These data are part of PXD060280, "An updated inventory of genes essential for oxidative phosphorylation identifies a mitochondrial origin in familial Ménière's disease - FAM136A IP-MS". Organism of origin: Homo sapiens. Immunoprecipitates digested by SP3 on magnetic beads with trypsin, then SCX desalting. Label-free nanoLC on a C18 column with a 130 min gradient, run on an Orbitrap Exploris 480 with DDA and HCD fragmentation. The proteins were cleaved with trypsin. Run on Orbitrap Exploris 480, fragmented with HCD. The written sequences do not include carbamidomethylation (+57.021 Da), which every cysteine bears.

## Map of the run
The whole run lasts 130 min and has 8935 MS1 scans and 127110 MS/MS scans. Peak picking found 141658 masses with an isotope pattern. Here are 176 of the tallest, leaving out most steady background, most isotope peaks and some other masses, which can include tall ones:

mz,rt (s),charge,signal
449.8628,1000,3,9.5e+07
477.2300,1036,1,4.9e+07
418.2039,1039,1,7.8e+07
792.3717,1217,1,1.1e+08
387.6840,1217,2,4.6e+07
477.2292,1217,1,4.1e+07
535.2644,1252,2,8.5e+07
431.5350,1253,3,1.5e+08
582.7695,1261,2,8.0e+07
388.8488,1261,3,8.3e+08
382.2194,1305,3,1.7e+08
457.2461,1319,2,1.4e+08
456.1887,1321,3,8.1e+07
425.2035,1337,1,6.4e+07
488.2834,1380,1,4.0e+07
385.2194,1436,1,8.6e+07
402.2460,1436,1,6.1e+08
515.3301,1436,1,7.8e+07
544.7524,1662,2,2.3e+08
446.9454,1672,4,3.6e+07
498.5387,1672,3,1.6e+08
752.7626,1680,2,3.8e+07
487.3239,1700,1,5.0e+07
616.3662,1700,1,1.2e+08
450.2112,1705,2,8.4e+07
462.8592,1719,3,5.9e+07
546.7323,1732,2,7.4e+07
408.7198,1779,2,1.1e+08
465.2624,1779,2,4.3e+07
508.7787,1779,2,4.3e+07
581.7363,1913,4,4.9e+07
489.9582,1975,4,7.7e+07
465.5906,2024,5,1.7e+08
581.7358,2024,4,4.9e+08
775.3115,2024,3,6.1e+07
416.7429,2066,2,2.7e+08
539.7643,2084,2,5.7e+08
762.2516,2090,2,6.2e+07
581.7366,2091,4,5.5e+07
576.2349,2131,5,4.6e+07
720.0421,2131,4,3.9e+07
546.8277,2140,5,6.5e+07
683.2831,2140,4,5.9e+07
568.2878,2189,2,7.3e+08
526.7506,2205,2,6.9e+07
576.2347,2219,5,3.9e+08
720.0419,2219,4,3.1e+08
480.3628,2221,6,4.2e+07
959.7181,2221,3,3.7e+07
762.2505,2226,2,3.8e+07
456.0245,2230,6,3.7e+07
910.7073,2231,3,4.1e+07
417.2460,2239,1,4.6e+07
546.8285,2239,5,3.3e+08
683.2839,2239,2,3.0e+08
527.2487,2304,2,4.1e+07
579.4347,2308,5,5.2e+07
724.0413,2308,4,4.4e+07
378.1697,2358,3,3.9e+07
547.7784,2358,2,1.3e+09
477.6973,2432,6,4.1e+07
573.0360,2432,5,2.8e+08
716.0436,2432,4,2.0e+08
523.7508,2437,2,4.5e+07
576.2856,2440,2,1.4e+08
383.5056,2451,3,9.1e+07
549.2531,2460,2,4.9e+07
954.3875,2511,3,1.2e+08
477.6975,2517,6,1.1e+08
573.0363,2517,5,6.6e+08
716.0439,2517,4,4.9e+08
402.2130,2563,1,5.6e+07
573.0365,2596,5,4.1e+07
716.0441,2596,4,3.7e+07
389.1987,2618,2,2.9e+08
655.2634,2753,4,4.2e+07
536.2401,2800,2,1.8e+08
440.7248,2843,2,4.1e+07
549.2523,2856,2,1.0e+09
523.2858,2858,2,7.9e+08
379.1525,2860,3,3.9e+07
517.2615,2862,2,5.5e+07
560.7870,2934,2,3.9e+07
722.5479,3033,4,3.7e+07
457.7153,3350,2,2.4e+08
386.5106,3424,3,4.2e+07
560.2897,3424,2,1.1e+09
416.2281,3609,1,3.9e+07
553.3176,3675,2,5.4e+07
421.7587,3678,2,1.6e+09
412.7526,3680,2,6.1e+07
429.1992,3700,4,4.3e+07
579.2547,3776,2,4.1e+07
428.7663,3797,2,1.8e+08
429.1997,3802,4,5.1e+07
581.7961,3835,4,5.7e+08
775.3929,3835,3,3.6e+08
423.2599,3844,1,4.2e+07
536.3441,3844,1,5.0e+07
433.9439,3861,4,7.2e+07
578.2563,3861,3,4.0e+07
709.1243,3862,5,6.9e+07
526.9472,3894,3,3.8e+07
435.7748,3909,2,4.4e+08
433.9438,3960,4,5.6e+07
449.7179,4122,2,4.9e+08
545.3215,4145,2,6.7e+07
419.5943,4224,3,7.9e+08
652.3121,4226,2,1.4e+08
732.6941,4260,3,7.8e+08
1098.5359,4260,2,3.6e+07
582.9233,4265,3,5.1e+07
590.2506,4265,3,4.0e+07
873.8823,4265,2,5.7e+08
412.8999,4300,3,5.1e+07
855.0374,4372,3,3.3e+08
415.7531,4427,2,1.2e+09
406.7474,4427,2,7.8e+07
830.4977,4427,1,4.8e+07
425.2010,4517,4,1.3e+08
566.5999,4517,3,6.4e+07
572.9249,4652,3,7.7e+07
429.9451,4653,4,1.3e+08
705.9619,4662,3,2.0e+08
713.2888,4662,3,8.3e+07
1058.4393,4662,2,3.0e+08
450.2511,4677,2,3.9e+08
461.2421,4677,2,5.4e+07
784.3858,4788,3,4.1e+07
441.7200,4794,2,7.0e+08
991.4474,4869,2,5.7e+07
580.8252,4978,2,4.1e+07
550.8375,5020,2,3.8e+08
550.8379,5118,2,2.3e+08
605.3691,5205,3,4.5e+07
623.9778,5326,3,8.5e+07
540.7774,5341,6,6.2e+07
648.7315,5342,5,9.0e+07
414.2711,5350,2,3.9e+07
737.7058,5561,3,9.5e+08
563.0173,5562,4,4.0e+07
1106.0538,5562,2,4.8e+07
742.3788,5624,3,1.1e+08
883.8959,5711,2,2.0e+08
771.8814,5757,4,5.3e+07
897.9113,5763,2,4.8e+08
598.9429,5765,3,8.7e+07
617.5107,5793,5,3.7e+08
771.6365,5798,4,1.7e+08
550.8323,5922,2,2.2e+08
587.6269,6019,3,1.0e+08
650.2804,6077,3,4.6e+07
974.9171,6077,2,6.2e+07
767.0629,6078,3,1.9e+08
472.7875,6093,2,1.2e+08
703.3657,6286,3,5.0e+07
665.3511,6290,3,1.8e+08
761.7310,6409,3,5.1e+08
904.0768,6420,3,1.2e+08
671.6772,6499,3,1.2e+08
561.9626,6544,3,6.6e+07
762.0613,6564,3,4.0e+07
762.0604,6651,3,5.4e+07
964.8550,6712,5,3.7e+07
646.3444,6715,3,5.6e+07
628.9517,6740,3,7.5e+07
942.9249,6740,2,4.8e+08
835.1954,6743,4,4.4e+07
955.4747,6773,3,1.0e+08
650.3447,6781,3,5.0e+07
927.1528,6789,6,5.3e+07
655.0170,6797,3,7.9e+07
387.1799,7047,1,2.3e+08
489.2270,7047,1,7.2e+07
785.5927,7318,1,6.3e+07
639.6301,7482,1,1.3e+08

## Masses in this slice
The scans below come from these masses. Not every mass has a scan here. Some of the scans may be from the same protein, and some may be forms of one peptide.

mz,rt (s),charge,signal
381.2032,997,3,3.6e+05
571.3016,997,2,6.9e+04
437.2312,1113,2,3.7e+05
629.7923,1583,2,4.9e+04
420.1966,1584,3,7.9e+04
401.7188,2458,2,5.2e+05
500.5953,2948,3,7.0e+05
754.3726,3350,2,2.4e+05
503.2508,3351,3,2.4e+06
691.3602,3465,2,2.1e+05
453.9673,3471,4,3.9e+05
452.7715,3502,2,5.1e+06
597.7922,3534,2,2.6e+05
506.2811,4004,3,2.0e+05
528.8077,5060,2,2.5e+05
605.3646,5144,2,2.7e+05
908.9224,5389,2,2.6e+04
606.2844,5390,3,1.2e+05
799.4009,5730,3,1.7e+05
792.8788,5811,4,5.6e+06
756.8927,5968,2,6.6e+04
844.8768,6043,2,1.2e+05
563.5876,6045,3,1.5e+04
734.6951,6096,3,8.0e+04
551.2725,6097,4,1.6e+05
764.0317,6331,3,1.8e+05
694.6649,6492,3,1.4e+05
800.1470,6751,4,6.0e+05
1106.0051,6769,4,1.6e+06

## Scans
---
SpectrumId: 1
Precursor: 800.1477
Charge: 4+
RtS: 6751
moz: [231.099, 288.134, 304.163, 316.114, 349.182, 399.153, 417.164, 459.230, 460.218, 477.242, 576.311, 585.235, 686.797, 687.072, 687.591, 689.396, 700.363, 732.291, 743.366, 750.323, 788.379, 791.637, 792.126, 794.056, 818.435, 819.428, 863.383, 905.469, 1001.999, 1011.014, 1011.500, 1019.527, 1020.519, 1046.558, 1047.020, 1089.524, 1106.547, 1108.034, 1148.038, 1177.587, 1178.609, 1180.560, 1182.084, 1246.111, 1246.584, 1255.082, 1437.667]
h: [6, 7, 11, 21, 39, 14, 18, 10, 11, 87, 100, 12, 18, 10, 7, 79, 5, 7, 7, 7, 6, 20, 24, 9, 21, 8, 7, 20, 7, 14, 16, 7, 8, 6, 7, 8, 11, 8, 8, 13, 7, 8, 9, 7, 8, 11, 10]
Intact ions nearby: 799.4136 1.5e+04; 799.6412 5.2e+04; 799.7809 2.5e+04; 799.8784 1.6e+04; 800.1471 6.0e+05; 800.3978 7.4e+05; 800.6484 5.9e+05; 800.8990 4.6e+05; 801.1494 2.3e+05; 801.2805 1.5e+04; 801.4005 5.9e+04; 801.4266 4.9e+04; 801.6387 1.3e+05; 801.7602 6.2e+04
Proposed peptide: DAETWFLSKTEELNKEVASNSELVQSSR
Confidence in the match: very high, 99%
Source protein: Keratin, type I cytoskeletal 16 (KRT16, P08779) (or a close relative)
Fragment ions:
- 349.182: y3+
- 477.242: y4+
- 576.311: y5+
- 689.396: y6+
- 818.435: y7+
- 905.469: y8+
- 1019.527: y9+
- 1106.547: y10+
- 1177.587: y11+
- 316.114: b3+
- 417.164: b4+
- 750.323: b6+
- 863.383: b7+
- 1437.667: b12+
- 1011.014: b17++
- 794.056: b21+++
- 1255.082: b22++
- 459.230: y4-H2O+
- 460.218: y4-NH3+
- 1089.524: y10-NH3+
- 399.153: b4-H2O+
- 585.235: b5-H2O+
- 732.291: b6-H2O+
- 1001.999: b17-H2O++
- 1246.584: b22-NH3++
- 231.099: internal-ET
- 288.134: internal-TW

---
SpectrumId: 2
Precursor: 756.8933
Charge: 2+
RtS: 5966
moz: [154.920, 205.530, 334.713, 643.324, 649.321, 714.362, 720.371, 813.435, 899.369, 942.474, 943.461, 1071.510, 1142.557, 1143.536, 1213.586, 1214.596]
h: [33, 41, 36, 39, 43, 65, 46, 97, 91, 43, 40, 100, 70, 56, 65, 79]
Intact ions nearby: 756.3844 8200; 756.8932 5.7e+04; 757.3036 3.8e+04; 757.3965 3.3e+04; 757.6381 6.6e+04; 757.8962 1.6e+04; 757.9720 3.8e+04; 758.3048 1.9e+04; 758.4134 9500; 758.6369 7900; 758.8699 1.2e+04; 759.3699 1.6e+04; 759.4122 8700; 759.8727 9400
Proposed peptide: LSVAAEEVATFYGR
Confidence in the match: very high, 99%
Source protein: DNA topoisomerase I, mitochondrial (TOP1MT, Q969P6)
Fragment ions:
- 643.324: y5+
- 714.362: y6+
- 813.435: y7+
- 942.474: y8+
- 1071.510: y9+
- 1142.557: y10+
- 1213.586: y11+
- 1214.596: y11+ 13C

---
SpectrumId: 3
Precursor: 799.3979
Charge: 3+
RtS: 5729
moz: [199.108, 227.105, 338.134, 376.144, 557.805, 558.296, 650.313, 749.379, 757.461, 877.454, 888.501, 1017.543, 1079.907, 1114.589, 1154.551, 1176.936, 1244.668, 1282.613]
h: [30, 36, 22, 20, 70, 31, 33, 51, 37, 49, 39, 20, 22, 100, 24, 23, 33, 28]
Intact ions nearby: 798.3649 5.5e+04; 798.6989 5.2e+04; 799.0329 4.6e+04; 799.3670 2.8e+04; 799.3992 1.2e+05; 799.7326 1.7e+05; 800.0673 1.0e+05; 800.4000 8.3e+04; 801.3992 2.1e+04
Proposed peptide: KTGEAYVQFEEPEMANQALLK
Confidence in the match: high, 90%
Source protein: G-rich sequence factor 1 (GRSF1, Q12849)
Fragment ions:
- 757.461: y7+
- 888.501: y8+
- 1017.543: y9+
- 1114.589: y10+
- 557.805: y10++
- 650.313: b6+
- 749.379: b7+
- 877.454: b8+
- 1282.613: b11+
- 199.108: internal-EP-CO
- 227.105: internal-EP

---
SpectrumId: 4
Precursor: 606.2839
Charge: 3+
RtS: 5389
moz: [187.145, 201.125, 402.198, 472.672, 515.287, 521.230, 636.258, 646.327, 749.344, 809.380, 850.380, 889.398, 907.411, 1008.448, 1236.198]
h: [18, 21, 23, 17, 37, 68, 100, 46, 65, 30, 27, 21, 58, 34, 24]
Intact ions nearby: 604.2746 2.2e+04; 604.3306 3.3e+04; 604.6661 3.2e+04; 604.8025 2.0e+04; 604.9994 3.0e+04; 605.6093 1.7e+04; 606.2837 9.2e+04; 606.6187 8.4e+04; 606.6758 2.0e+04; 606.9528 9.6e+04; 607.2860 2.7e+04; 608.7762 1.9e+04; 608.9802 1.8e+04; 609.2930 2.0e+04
Proposed peptide: KGTDIMYTGTLDCWR
Confidence in the match: very high, 99%
Source protein: ADP/ATP translocase 2 (SLC25A5, P05141)
Fragment ions:
- 521.230: y3+
- 636.258: y4+
- 749.344: y5+
- 850.380: y6+
- 907.411: y7+
- 1008.448: y8+
- 402.198: b4+
- 515.287: b5+
- 646.327: b6+
- 809.380: b7+
- 889.398: y7-H2O+

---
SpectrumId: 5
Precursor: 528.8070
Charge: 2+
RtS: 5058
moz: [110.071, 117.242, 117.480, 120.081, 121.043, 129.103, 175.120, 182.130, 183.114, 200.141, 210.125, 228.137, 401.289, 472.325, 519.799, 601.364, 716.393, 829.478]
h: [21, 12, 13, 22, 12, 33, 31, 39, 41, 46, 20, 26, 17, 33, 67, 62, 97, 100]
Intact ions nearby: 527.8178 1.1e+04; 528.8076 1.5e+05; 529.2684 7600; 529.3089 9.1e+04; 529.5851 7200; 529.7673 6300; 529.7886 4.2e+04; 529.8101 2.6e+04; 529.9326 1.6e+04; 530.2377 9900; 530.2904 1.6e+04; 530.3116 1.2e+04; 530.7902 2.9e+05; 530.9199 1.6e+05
Proposed peptide: QVLDEALLR
Confidence in the match: very high, 99%
Source protein: Mitochondrial mRNA pseudouridine synthase RPUSD3 (RPUSD3, Q6P087)
Fragment ions:
- 175.120: y1+
- 401.289: y3+
- 472.325: y4+
- 601.364: y5+
- 716.393: y6+
- 829.478: y7+
- 228.137: b2+
- 210.125: b2-H2O+
- 200.141: a2+
- 519.799: precursor-H2O++

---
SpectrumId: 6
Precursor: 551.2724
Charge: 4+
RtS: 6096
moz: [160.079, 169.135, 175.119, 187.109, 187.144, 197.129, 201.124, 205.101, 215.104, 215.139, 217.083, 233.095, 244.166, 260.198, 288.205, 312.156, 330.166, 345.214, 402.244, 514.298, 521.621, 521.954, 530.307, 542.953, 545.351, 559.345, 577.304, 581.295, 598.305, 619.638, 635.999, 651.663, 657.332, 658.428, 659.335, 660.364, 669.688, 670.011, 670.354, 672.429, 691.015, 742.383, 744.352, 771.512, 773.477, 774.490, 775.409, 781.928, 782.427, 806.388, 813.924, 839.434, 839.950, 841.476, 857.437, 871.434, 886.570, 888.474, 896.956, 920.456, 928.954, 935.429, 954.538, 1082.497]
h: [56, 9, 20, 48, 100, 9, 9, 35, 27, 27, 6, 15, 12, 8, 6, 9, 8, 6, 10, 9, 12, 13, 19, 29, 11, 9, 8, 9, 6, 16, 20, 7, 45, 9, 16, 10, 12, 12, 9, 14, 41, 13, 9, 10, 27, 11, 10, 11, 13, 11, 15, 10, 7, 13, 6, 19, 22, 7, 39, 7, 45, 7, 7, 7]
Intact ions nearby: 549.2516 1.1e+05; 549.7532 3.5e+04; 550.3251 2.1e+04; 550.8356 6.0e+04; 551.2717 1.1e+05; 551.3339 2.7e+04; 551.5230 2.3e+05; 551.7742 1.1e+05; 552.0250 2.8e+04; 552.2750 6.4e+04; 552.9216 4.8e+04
Proposed peptide: MTLDDFRIKFEM[Oxidation]EQNLR
Confidence in the match: very high, 99%
Source protein: Keratin, type I cytoskeletal 9 (KRT9, P35527) (or a close relative)
Fragment ions:
- 175.119: y1+
- 288.205: y2+
- 402.244: y3+
- 530.307: y4+
- 806.388: y6+
- 935.429: y7+
- 1082.497: y8+
- 813.924: y12++
- 542.953: y12+++
- 871.434: y13++
- 581.295: y13+++
- 928.954: y14++
- 619.638: y14+++
- 657.332: y15+++
- 691.015: y16+++
- 233.095: b2+
- 742.383: y6-CH4SO+
- 781.928: y12-CH4SO++
- 896.956: y14-CH4SO++
- 205.101: a2+
- 312.156: internal-TLD-H2O
- 330.166: internal-TLD
- 782.427: y12-CH4SO++ 13C

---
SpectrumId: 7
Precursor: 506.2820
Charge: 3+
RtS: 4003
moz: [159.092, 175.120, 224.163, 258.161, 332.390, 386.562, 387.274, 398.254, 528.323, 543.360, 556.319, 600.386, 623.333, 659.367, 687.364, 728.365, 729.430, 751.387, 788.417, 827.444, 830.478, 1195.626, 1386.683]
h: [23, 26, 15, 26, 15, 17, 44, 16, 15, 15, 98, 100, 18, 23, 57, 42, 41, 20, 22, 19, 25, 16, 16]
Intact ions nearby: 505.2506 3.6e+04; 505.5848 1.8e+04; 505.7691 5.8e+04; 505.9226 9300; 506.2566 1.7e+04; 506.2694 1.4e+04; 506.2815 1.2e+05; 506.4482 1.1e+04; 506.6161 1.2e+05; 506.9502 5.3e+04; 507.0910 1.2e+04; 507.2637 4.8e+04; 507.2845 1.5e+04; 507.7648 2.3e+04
Proposed peptide: RLQSAMTEGGVVLR
Confidence in the match: very high, 99%
Source protein: Large ribosomal subunit protein uL18m (MRPL18, Q9H0U6)
Fragment ions:
- 175.120: y1+
- 387.274: y3+
- 543.360: y5+
- 600.386: y6+
- 729.430: y7+
- 830.478: y8+
- 398.254: b3+
- 556.319: b5+
- 687.364: b6+
- 788.417: b7+
- 659.367: a6+

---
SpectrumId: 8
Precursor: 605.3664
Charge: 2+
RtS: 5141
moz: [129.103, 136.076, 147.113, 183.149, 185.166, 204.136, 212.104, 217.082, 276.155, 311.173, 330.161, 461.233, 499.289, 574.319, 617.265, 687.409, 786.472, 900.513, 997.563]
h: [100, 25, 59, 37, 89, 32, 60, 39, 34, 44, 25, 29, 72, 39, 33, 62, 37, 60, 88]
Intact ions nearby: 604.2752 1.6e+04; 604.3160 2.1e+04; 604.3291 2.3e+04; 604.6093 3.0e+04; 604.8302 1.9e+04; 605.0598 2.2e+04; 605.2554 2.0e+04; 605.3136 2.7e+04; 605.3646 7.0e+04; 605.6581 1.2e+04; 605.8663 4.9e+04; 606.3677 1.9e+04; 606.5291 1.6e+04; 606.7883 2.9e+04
Proposed peptide: IVPNVLLEQGK
Confidence in the match: very high, 99%
Source protein: Citrate synthase, mitochondrial (CS, O75390)
Fragment ions:
- 147.113: y1+
- 204.136: y2+
- 461.233: y4+
- 574.319: y5+
- 687.409: y6+
- 786.472: y7+
- 900.513: y8+
- 997.563: y9+
- 499.289: y9++
- 129.103: y1-H2O+
- 185.166: a2+
- 212.104: internal-PN
- 311.173: internal-VPN

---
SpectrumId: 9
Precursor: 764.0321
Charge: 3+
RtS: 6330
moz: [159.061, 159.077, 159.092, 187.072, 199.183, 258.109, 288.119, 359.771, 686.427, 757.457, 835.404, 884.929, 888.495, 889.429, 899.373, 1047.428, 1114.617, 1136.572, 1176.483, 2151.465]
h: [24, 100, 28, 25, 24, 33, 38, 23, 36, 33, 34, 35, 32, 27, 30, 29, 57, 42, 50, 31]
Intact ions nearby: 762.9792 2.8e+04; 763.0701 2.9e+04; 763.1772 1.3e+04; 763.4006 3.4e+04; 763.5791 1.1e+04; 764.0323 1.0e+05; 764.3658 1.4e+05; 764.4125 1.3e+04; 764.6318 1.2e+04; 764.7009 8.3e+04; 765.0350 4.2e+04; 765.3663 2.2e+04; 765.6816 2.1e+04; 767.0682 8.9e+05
Proposed peptide: TGEAYVQFEEPEMANQALLK + a sodium ion in place of a proton (+21.982 Da) (site open)
Confidence in the match: low, 40%
Source protein: G-rich sequence factor 1 (GRSF1, Q12849), if the peptide is right
Fragment ions:
- 686.427: y6+
- 757.457: y7+
- 888.495: y8+
- 835.404: y14++
- 884.929: y15++
- 159.077: b2+
- 288.119: b3+
- 1047.428: b9+
- 1176.483: b10+
- 187.072: internal-GE
- 258.109: internal-GEA

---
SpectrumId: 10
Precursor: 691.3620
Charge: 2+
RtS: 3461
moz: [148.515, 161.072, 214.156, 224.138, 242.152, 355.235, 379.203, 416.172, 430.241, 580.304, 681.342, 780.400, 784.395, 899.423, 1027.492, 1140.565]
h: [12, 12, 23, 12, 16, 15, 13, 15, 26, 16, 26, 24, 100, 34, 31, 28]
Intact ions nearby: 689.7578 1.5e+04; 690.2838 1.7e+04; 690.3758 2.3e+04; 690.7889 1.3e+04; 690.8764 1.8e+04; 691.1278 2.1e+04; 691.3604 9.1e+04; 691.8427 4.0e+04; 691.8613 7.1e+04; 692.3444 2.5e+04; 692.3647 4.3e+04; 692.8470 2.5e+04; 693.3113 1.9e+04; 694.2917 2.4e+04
Proposed peptide: QLLQDPQEPSAR
Confidence in the match: high, 90%
Source protein: rRNA methyltransferase 1, mitochondrial (MRM1, Q6IN84)
Fragment ions:
- 430.241: y4+
- 784.395: y7+
- 899.423: y8+
- 1140.565: y10+
- 242.152: b2+
- 355.235: b3+
- 224.138: b2-H2O+
- 214.156: a2+

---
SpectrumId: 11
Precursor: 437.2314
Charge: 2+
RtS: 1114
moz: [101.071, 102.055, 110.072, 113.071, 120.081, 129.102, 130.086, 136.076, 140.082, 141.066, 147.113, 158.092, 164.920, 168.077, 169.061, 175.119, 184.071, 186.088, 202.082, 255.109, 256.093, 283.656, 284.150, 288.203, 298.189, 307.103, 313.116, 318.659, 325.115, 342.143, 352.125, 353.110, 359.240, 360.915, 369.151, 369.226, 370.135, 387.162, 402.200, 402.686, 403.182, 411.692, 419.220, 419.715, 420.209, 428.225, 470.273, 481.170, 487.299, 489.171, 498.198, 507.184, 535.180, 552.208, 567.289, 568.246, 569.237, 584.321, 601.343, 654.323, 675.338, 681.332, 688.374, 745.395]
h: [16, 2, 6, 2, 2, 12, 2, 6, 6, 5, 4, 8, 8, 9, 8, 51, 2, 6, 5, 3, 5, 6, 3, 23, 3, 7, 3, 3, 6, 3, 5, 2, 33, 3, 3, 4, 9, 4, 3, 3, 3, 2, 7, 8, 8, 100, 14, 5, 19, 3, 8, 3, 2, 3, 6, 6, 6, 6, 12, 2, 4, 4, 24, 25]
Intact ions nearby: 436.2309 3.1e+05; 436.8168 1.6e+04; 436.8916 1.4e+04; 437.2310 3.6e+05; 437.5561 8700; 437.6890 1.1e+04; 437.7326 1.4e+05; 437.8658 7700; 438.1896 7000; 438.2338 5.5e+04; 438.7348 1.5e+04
Proposed peptide: QGSNQAIR
Confidence in the match: very high, 99%
Source protein: Tricarboxylate transport protein, mitochondrial (SLC25A1, P53007)
Fragment ions:
- 175.119: y1+
- 288.203: y2+
- 359.240: y3+
- 487.299: y4+
- 601.343: y5+
- 688.374: y6+
- 745.395: y7+
- 186.088: b2+
- 387.162: b4+
- 470.273: y4-NH3+
- 584.321: y5-NH3+
- 168.077: b2-H2O+
- 169.061: b2-NH3+
- 255.109: b3-H2O+
- 256.093: b3-NH3+
- 369.151: b4-H2O+
- 370.135: b4-NH3+
- 498.198: b5-NH3+
- 568.246: b6-H2O+
- 569.237: b6-NH3+
- 681.332: b7-H2O+
- 101.071: a1+
- 158.092: a2+
- 428.225: precursor-H2O++
- 184.071: internal-SN-H2O
- 202.082: internal-SN

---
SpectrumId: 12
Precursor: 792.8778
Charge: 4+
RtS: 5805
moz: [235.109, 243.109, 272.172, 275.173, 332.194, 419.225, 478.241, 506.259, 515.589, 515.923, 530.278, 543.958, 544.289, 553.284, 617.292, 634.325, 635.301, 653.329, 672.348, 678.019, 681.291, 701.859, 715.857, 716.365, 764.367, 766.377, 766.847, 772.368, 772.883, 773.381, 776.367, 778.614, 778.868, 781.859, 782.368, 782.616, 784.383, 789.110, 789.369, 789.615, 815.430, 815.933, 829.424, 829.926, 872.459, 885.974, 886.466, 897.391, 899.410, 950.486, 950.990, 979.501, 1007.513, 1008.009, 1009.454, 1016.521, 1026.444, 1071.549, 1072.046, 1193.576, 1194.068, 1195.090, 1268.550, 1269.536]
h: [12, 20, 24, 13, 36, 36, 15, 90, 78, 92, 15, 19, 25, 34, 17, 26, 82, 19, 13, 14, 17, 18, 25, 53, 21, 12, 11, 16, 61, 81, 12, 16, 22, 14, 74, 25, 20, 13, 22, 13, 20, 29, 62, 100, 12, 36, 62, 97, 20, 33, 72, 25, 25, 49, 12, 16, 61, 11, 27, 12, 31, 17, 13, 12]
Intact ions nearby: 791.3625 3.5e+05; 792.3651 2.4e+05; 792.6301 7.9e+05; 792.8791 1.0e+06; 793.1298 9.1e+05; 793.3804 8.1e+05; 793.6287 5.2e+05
Proposed peptide: MRLEKEIETYHNLLEGGQEDFESSGAGK picked at isotope +1
Confidence in the match: low, 45%
Not ruled out: MRLEKEIETYHN[Deamidated]LLEGGQEDFESSGAGK (very low, 25%); MRLEKEIETYHNLLEGGQ[Deamidated]EDFESSGAGK (very low, 10%)
Source protein: Keratin, type I cytoskeletal 9 (KRT9, P35527) (or a close relative), if the peptide is right
Fragment ions under the best match:
- 275.173: y3+
- 332.194: y4+
- 419.225: y5+
- 506.259: y6+
- 635.301: y7+
- 782.368: y8+
- 897.391: y9+
- 1026.444: y10+
- 1268.550: y13+
- 530.278: b4+
- 715.857: b11++
- 772.883: b12++
- 515.589: b12+++
- 829.424: b13++
- 553.284: b13+++
- 885.974: b14++
- 950.486: b15++
- 1007.513: b17++
- 1071.549: b18++
- 1193.576: b20++
- 617.292: y7-H2O+
- 764.367: y8-H2O+
- 243.109: internal-GGQ
- 515.923: b12+++ 13C
- 716.365: b11++ 13C
- 773.381: b12++ 13C
- 829.926: b13++ 13C
- 950.990: b15++ 13C
- 1008.009: b17++ 13C
- 1072.046: b18++ 13C
- 1194.068: b20++ 13C

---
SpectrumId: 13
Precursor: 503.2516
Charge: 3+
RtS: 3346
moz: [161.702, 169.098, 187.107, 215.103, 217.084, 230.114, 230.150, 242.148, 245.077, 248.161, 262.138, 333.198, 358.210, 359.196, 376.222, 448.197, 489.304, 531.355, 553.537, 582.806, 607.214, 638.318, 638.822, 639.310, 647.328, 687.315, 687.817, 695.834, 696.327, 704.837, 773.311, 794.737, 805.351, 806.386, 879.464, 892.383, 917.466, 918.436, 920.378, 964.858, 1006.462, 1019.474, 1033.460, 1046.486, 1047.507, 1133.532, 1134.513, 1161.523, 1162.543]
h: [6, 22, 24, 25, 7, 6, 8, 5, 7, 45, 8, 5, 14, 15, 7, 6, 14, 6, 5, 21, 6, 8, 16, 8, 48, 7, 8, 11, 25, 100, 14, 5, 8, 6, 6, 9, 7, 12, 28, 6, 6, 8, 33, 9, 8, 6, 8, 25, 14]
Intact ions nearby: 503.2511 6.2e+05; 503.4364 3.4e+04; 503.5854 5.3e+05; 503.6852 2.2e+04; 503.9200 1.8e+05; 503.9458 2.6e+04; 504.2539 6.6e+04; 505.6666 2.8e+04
Proposed peptide: VDEERENFLQTK
Confidence in the match: very high, 99%
Source protein: Large ribosomal subunit protein uL1m (MRPL1, Q9BYD6)
Fragment ions:
- 248.161: y2+
- 376.222: y3+
- 489.304: y4+
- 879.464: y7+
- 582.806: y9++
- 647.328: y10++
- 704.837: y11++
- 215.103: b2+
- 230.150: y2-H2O+
- 358.210: y3-H2O+
- 359.196: y3-NH3+
- 638.318: y10-H2O++
- 638.822: y10-NH3++
- 695.834: y11-H2O++
- 696.327: y11-NH3++
- 187.107: a2+
- 217.084: internal-DE-CO
- 230.114: internal-QT
- 242.148: internal-LQ
- 245.077: internal-DE

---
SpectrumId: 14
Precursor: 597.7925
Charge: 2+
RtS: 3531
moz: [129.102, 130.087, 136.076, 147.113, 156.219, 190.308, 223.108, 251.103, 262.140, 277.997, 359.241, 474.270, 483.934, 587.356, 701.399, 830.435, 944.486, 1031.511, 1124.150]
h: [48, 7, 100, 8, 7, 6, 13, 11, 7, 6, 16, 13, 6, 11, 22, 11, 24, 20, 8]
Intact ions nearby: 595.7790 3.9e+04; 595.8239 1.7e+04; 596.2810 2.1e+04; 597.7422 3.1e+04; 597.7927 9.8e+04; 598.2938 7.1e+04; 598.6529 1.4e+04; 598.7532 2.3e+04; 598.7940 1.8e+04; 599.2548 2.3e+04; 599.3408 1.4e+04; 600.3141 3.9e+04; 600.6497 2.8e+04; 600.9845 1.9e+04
Proposed peptide: YSNENLDLAR
Confidence in the match: very high, 99%
Source protein: Lon protease homolog, mitochondrial (LONP1, P36776)
Fragment ions:
- 359.241: y3+
- 474.270: y4+
- 587.356: y5+
- 701.399: y6+
- 830.435: y7+
- 944.486: y8+
- 1031.511: y9+
- 251.103: b2+
- 223.108: a2+
- 136.076: imm. Y

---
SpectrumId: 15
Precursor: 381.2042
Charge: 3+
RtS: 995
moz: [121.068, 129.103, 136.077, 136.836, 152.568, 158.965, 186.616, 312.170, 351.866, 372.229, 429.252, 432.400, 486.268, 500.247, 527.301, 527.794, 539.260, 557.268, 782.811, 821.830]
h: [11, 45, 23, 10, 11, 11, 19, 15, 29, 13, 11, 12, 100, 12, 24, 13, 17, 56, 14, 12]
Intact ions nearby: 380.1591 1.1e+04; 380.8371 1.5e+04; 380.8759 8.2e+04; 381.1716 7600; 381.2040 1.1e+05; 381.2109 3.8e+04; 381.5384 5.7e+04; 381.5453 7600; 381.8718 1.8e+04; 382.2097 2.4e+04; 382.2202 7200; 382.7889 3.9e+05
Proposed peptide: KEAGGGGVGGPGAK
Confidence in the match: high, 90%
Source protein: SERPINE1 mRNA-binding protein 1 (SERBP1, Q8NC51)
Fragment ions:
- 372.229: y4+
- 186.616: y4++
- 429.252: y5+
- 486.268: y6+
- 500.247: b6+
- 557.268: b7+
- 129.103: y1-H2O+
- 539.260: b7-H2O+

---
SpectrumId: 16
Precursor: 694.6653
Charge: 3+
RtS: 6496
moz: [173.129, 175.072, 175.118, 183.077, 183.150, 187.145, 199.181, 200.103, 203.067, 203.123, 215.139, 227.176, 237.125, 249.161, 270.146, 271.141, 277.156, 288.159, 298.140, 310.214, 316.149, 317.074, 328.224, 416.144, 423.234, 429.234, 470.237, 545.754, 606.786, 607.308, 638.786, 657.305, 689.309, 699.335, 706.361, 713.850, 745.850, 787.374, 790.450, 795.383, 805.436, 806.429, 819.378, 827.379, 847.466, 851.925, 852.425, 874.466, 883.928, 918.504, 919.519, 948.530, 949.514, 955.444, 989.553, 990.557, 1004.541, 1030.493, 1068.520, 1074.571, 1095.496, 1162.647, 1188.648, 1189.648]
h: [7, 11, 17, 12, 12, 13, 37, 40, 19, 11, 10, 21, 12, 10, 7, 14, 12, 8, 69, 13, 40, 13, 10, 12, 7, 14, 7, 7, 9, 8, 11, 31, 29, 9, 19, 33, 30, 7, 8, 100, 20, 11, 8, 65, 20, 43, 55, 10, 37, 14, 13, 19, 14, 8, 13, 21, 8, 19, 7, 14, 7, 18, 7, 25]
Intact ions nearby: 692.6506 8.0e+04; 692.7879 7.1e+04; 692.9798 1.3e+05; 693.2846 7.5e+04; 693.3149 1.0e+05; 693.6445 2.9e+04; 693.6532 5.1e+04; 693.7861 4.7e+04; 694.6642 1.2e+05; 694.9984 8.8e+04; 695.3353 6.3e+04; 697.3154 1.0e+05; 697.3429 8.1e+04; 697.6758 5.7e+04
Proposed peptide: DSIIYLTADSPNVM[Oxidation]TTFR + a sodium ion in place of a proton (+21.982 Da) (site open)
Confidence in the match: high, 90%
Source protein: tRNA methyltransferase 10 homolog C (TRMT10C, Q7L0Y3)
Fragment ions:
- 175.118: y1+
- 423.234: y3+
- 1068.520: y9+
- 638.786: y11++
- 689.309: y12++
- 745.850: y13++
- 827.379: y14++
- 883.928: y15++
- 203.067: b2+
- 316.149: b3+
- 429.234: b4+
- 806.429: b7+
- 606.786: y11-CH4SO++
- 657.305: y12-CH4SO++
- 713.850: y13-CH4SO++
- 795.383: y14-CH4SO++
- 851.925: y15-CH4SO++
- 298.140: b3-H2O+
- 175.072: a2+
- 288.159: a3+
- 852.425: y15-CH4SO++ 13C

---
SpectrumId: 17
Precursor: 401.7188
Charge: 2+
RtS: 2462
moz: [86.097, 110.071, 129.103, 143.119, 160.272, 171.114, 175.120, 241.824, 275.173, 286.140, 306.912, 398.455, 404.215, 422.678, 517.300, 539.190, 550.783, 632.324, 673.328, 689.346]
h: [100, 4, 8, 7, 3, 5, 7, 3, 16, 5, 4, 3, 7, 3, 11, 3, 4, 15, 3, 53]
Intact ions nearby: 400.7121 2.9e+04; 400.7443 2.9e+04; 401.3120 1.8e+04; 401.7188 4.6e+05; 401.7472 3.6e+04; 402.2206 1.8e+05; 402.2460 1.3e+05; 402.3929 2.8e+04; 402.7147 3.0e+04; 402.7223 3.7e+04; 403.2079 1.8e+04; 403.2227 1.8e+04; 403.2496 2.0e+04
Proposed peptide: LGDLEGAK
Confidence in the match: very high, 99%
Source protein: Pentatricopeptide repeat-containing protein 1, mitochondrial (PTCD1, O75127)
Fragment ions:
- 275.173: y3+
- 404.215: y4+
- 517.300: y5+
- 632.324: y6+
- 689.346: y7+
- 171.114: b2+
- 286.140: b3+
- 129.103: y1-H2O+
- 143.119: a2+
- 86.097: imm. L/I

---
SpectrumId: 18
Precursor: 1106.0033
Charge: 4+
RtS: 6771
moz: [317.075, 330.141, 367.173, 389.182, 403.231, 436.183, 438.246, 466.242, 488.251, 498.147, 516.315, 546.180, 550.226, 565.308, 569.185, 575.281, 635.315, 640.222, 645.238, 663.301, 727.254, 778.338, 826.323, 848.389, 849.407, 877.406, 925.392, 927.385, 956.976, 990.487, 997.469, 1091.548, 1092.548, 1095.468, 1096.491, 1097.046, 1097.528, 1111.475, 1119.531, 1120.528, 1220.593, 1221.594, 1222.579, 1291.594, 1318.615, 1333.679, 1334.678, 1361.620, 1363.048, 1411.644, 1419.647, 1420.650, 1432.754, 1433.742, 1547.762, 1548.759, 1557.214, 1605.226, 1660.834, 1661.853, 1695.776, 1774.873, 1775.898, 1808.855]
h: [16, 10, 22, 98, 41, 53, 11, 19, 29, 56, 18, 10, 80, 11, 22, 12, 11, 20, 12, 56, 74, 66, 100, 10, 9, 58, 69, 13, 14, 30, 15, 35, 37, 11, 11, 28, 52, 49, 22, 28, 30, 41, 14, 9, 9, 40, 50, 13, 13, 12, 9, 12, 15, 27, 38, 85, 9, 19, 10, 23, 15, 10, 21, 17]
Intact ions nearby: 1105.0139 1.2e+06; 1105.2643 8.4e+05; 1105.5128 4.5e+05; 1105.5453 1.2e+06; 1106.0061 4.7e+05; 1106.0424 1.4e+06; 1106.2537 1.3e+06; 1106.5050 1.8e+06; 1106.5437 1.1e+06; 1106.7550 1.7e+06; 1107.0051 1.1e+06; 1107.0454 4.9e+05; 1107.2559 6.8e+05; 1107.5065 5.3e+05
Proposed peptide: not identified

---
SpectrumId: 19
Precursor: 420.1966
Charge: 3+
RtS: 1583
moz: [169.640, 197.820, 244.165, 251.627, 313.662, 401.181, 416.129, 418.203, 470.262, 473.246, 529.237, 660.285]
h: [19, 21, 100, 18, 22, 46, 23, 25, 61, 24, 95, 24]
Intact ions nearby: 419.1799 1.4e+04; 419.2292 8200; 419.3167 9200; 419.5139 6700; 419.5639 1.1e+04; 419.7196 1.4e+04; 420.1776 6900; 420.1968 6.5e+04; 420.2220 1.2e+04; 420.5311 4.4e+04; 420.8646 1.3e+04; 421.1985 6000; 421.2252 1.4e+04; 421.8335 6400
Proposed peptide: RDEQMEPEPK
Confidence in the match: very high, 99%
Source protein: Pentatricopeptide repeat-containing protein 1, mitochondrial (PTCD1, O75127)
Fragment ions:
- 244.165: y2+
- 470.262: y4+
- 401.181: b3+
- 529.237: b4+
- 660.285: b5+

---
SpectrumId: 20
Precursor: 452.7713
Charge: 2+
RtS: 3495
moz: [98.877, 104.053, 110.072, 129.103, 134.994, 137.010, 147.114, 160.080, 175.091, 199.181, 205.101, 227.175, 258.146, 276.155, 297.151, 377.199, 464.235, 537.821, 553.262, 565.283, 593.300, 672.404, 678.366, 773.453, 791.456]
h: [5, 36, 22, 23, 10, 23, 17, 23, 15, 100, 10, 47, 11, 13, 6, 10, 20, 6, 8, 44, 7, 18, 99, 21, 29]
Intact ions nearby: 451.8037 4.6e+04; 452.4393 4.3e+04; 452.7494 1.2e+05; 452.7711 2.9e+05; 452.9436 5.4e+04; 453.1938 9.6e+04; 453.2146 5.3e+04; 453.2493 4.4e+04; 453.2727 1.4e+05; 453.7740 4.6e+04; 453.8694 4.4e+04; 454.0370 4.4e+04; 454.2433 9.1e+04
Proposed peptide: LLLTSTEK
Confidence in the match: very high, 99%
Source protein: tRNA methyltransferase 10 homolog C (TRMT10C, Q7L0Y3)
Fragment ions:
- 147.114: y1+
- 276.155: y2+
- 377.199: y3+
- 464.235: y4+
- 565.283: y5+
- 678.366: y6+
- 791.456: y7+
- 227.175: b2+
- 129.103: y1-H2O+
- 258.146: y2-H2O+
- 199.181: a2+

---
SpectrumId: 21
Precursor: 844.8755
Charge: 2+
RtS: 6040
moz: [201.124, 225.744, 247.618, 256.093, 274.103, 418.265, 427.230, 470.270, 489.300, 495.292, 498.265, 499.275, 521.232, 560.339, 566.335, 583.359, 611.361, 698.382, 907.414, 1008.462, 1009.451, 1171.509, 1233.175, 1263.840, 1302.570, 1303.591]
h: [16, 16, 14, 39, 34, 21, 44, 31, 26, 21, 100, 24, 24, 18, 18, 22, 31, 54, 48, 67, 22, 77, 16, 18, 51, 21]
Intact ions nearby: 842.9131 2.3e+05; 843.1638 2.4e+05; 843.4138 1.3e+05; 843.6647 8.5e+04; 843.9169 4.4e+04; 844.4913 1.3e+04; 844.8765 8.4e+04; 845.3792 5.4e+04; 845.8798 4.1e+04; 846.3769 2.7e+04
Relative to scan 4, the neutral mass is about 128.09 Da lighter. The peaks in common include that scan's y3+, y7+ and y8+. Shifted by that mass: scan 4's b4+ to 274.103 (b3+ here).
Proposed peptide: GTDIMYTGTLDCWR
Confidence in the match: high, 90%
Source protein: ADP/ATP translocase 2 (SLC25A5, P05141)
Fragment ions:
- 521.232: y3+
- 907.414: y7+
- 1008.462: y8+
- 1302.570: y10+
- 274.103: b3+
- 256.093: b3-H2O+

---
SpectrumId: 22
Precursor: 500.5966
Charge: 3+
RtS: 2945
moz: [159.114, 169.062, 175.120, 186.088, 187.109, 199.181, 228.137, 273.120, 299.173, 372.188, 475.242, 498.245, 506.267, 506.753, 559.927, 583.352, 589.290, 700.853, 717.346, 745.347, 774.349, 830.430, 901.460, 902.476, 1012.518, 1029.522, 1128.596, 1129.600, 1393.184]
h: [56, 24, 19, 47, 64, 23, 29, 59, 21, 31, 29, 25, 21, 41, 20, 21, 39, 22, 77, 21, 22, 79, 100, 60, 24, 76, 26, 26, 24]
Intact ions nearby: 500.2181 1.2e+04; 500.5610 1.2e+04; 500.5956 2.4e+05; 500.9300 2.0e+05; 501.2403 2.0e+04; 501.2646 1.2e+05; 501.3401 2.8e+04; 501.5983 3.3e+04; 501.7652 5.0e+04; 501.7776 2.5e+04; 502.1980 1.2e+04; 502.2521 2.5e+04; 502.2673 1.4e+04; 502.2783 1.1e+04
Proposed peptide: VSGQVQALQNHYR
Confidence in the match: very high, 99%
Source protein: DNA-directed RNA polymerase, mitochondrial (POLRMT, O00411)
Fragment ions:
- 175.120: y1+
- 475.242: y3+
- 589.290: y4+
- 717.346: y5+
- 830.430: y6+
- 901.460: y7+
- 1029.522: y8+
- 1128.596: y9+
- 700.853: y12++
- 187.109: b2+
- 372.188: b4+
- 506.753: y8-NH3++
- 159.114: a2+
- 186.088: internal-GQ
- 228.137: internal-QV
- 273.120: internal-SGQ
- 299.173: internal-VQA
- 1129.600: y9+ 13C

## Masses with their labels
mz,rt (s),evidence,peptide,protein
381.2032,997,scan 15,KEAGGGGVGGPGAK,SERBP1
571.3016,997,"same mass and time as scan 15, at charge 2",KEAGGGGVGGPGAK,SERBP1
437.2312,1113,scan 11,QGSNQAIR,SLC25A1
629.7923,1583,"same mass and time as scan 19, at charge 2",RDEQMEPEPK,PTCD1
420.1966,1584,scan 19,RDEQMEPEPK,PTCD1
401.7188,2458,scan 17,LGDLEGAK,PTCD1
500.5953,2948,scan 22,VSGQVQALQNHYR,POLRMT
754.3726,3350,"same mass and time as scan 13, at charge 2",VDEERENFLQTK,MRPL1
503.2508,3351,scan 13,VDEERENFLQTK,MRPL1
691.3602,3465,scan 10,QLLQDPQEPSAR,MRM1
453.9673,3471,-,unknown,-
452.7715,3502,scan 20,LLLTSTEK,TRMT10C
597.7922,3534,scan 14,YSNENLDLAR,LONP1
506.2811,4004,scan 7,RLQSAMTEGGVVLR,MRPL18
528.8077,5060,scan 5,QVLDEALLR,RPUSD3
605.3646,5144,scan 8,IVPNVLLEQGK,CS
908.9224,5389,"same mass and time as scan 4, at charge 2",KGTDIMYTGTLDCWR,SLC25A5
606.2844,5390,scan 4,KGTDIMYTGTLDCWR,SLC25A5
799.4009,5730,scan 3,KTGEAYVQFEEPEMANQALLK,GRSF1
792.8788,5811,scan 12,MRLEKEIETYHNLLEGGQEDFESSGAGK picked at isotope +1 (only a guess),"KRT9 (or a close relative), if the peptide is right"
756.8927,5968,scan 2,LSVAAEEVATFYGR,TOP1MT
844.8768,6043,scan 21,GTDIMYTGTLDCWR,SLC25A5
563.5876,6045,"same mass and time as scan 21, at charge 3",GTDIMYTGTLDCWR,SLC25A5
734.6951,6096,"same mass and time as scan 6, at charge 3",MTLDDFRIKFEM[Oxidation]EQNLR,KRT9 (or a close relative)
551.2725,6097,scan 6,MTLDDFRIKFEM[Oxidation]EQNLR,KRT9 (or a close relative)
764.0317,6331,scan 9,TGEAYVQFEEPEMANQALLK + a sodium ion in place of a proton (+21.982 Da) (site open) (only a guess),"GRSF1, if the peptide is right"
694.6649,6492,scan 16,DSIIYLTADSPNVM[Oxidation]TTFR with a sodium ion in place of a proton (+21.982 Da) (unlocalised),TRMT10C
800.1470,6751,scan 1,DAETWFLSKTEELNKEVASNSELVQSSR,KRT16 (or a close relative)
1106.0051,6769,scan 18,unknown,-

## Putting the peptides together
- Scans 4 and 21: 2 peptides of ADP/ATP translocase 2 (SLC25A5, P05141). These scans cover residues 245-259 of its 298 residues.
- Scans 16 and 20: 2 peptides of tRNA methyltransferase 10 homolog C (TRMT10C, Q7L0Y3). These scans cover residues 269-276 and 285-302 of its 403 residues.
- Scans 17 and 19: 2 peptides of Pentatricopeptide repeat-containing protein 1, mitochondrial (PTCD1, O75127). These scans cover residues 118-127 and 533-540 of its 700 residues.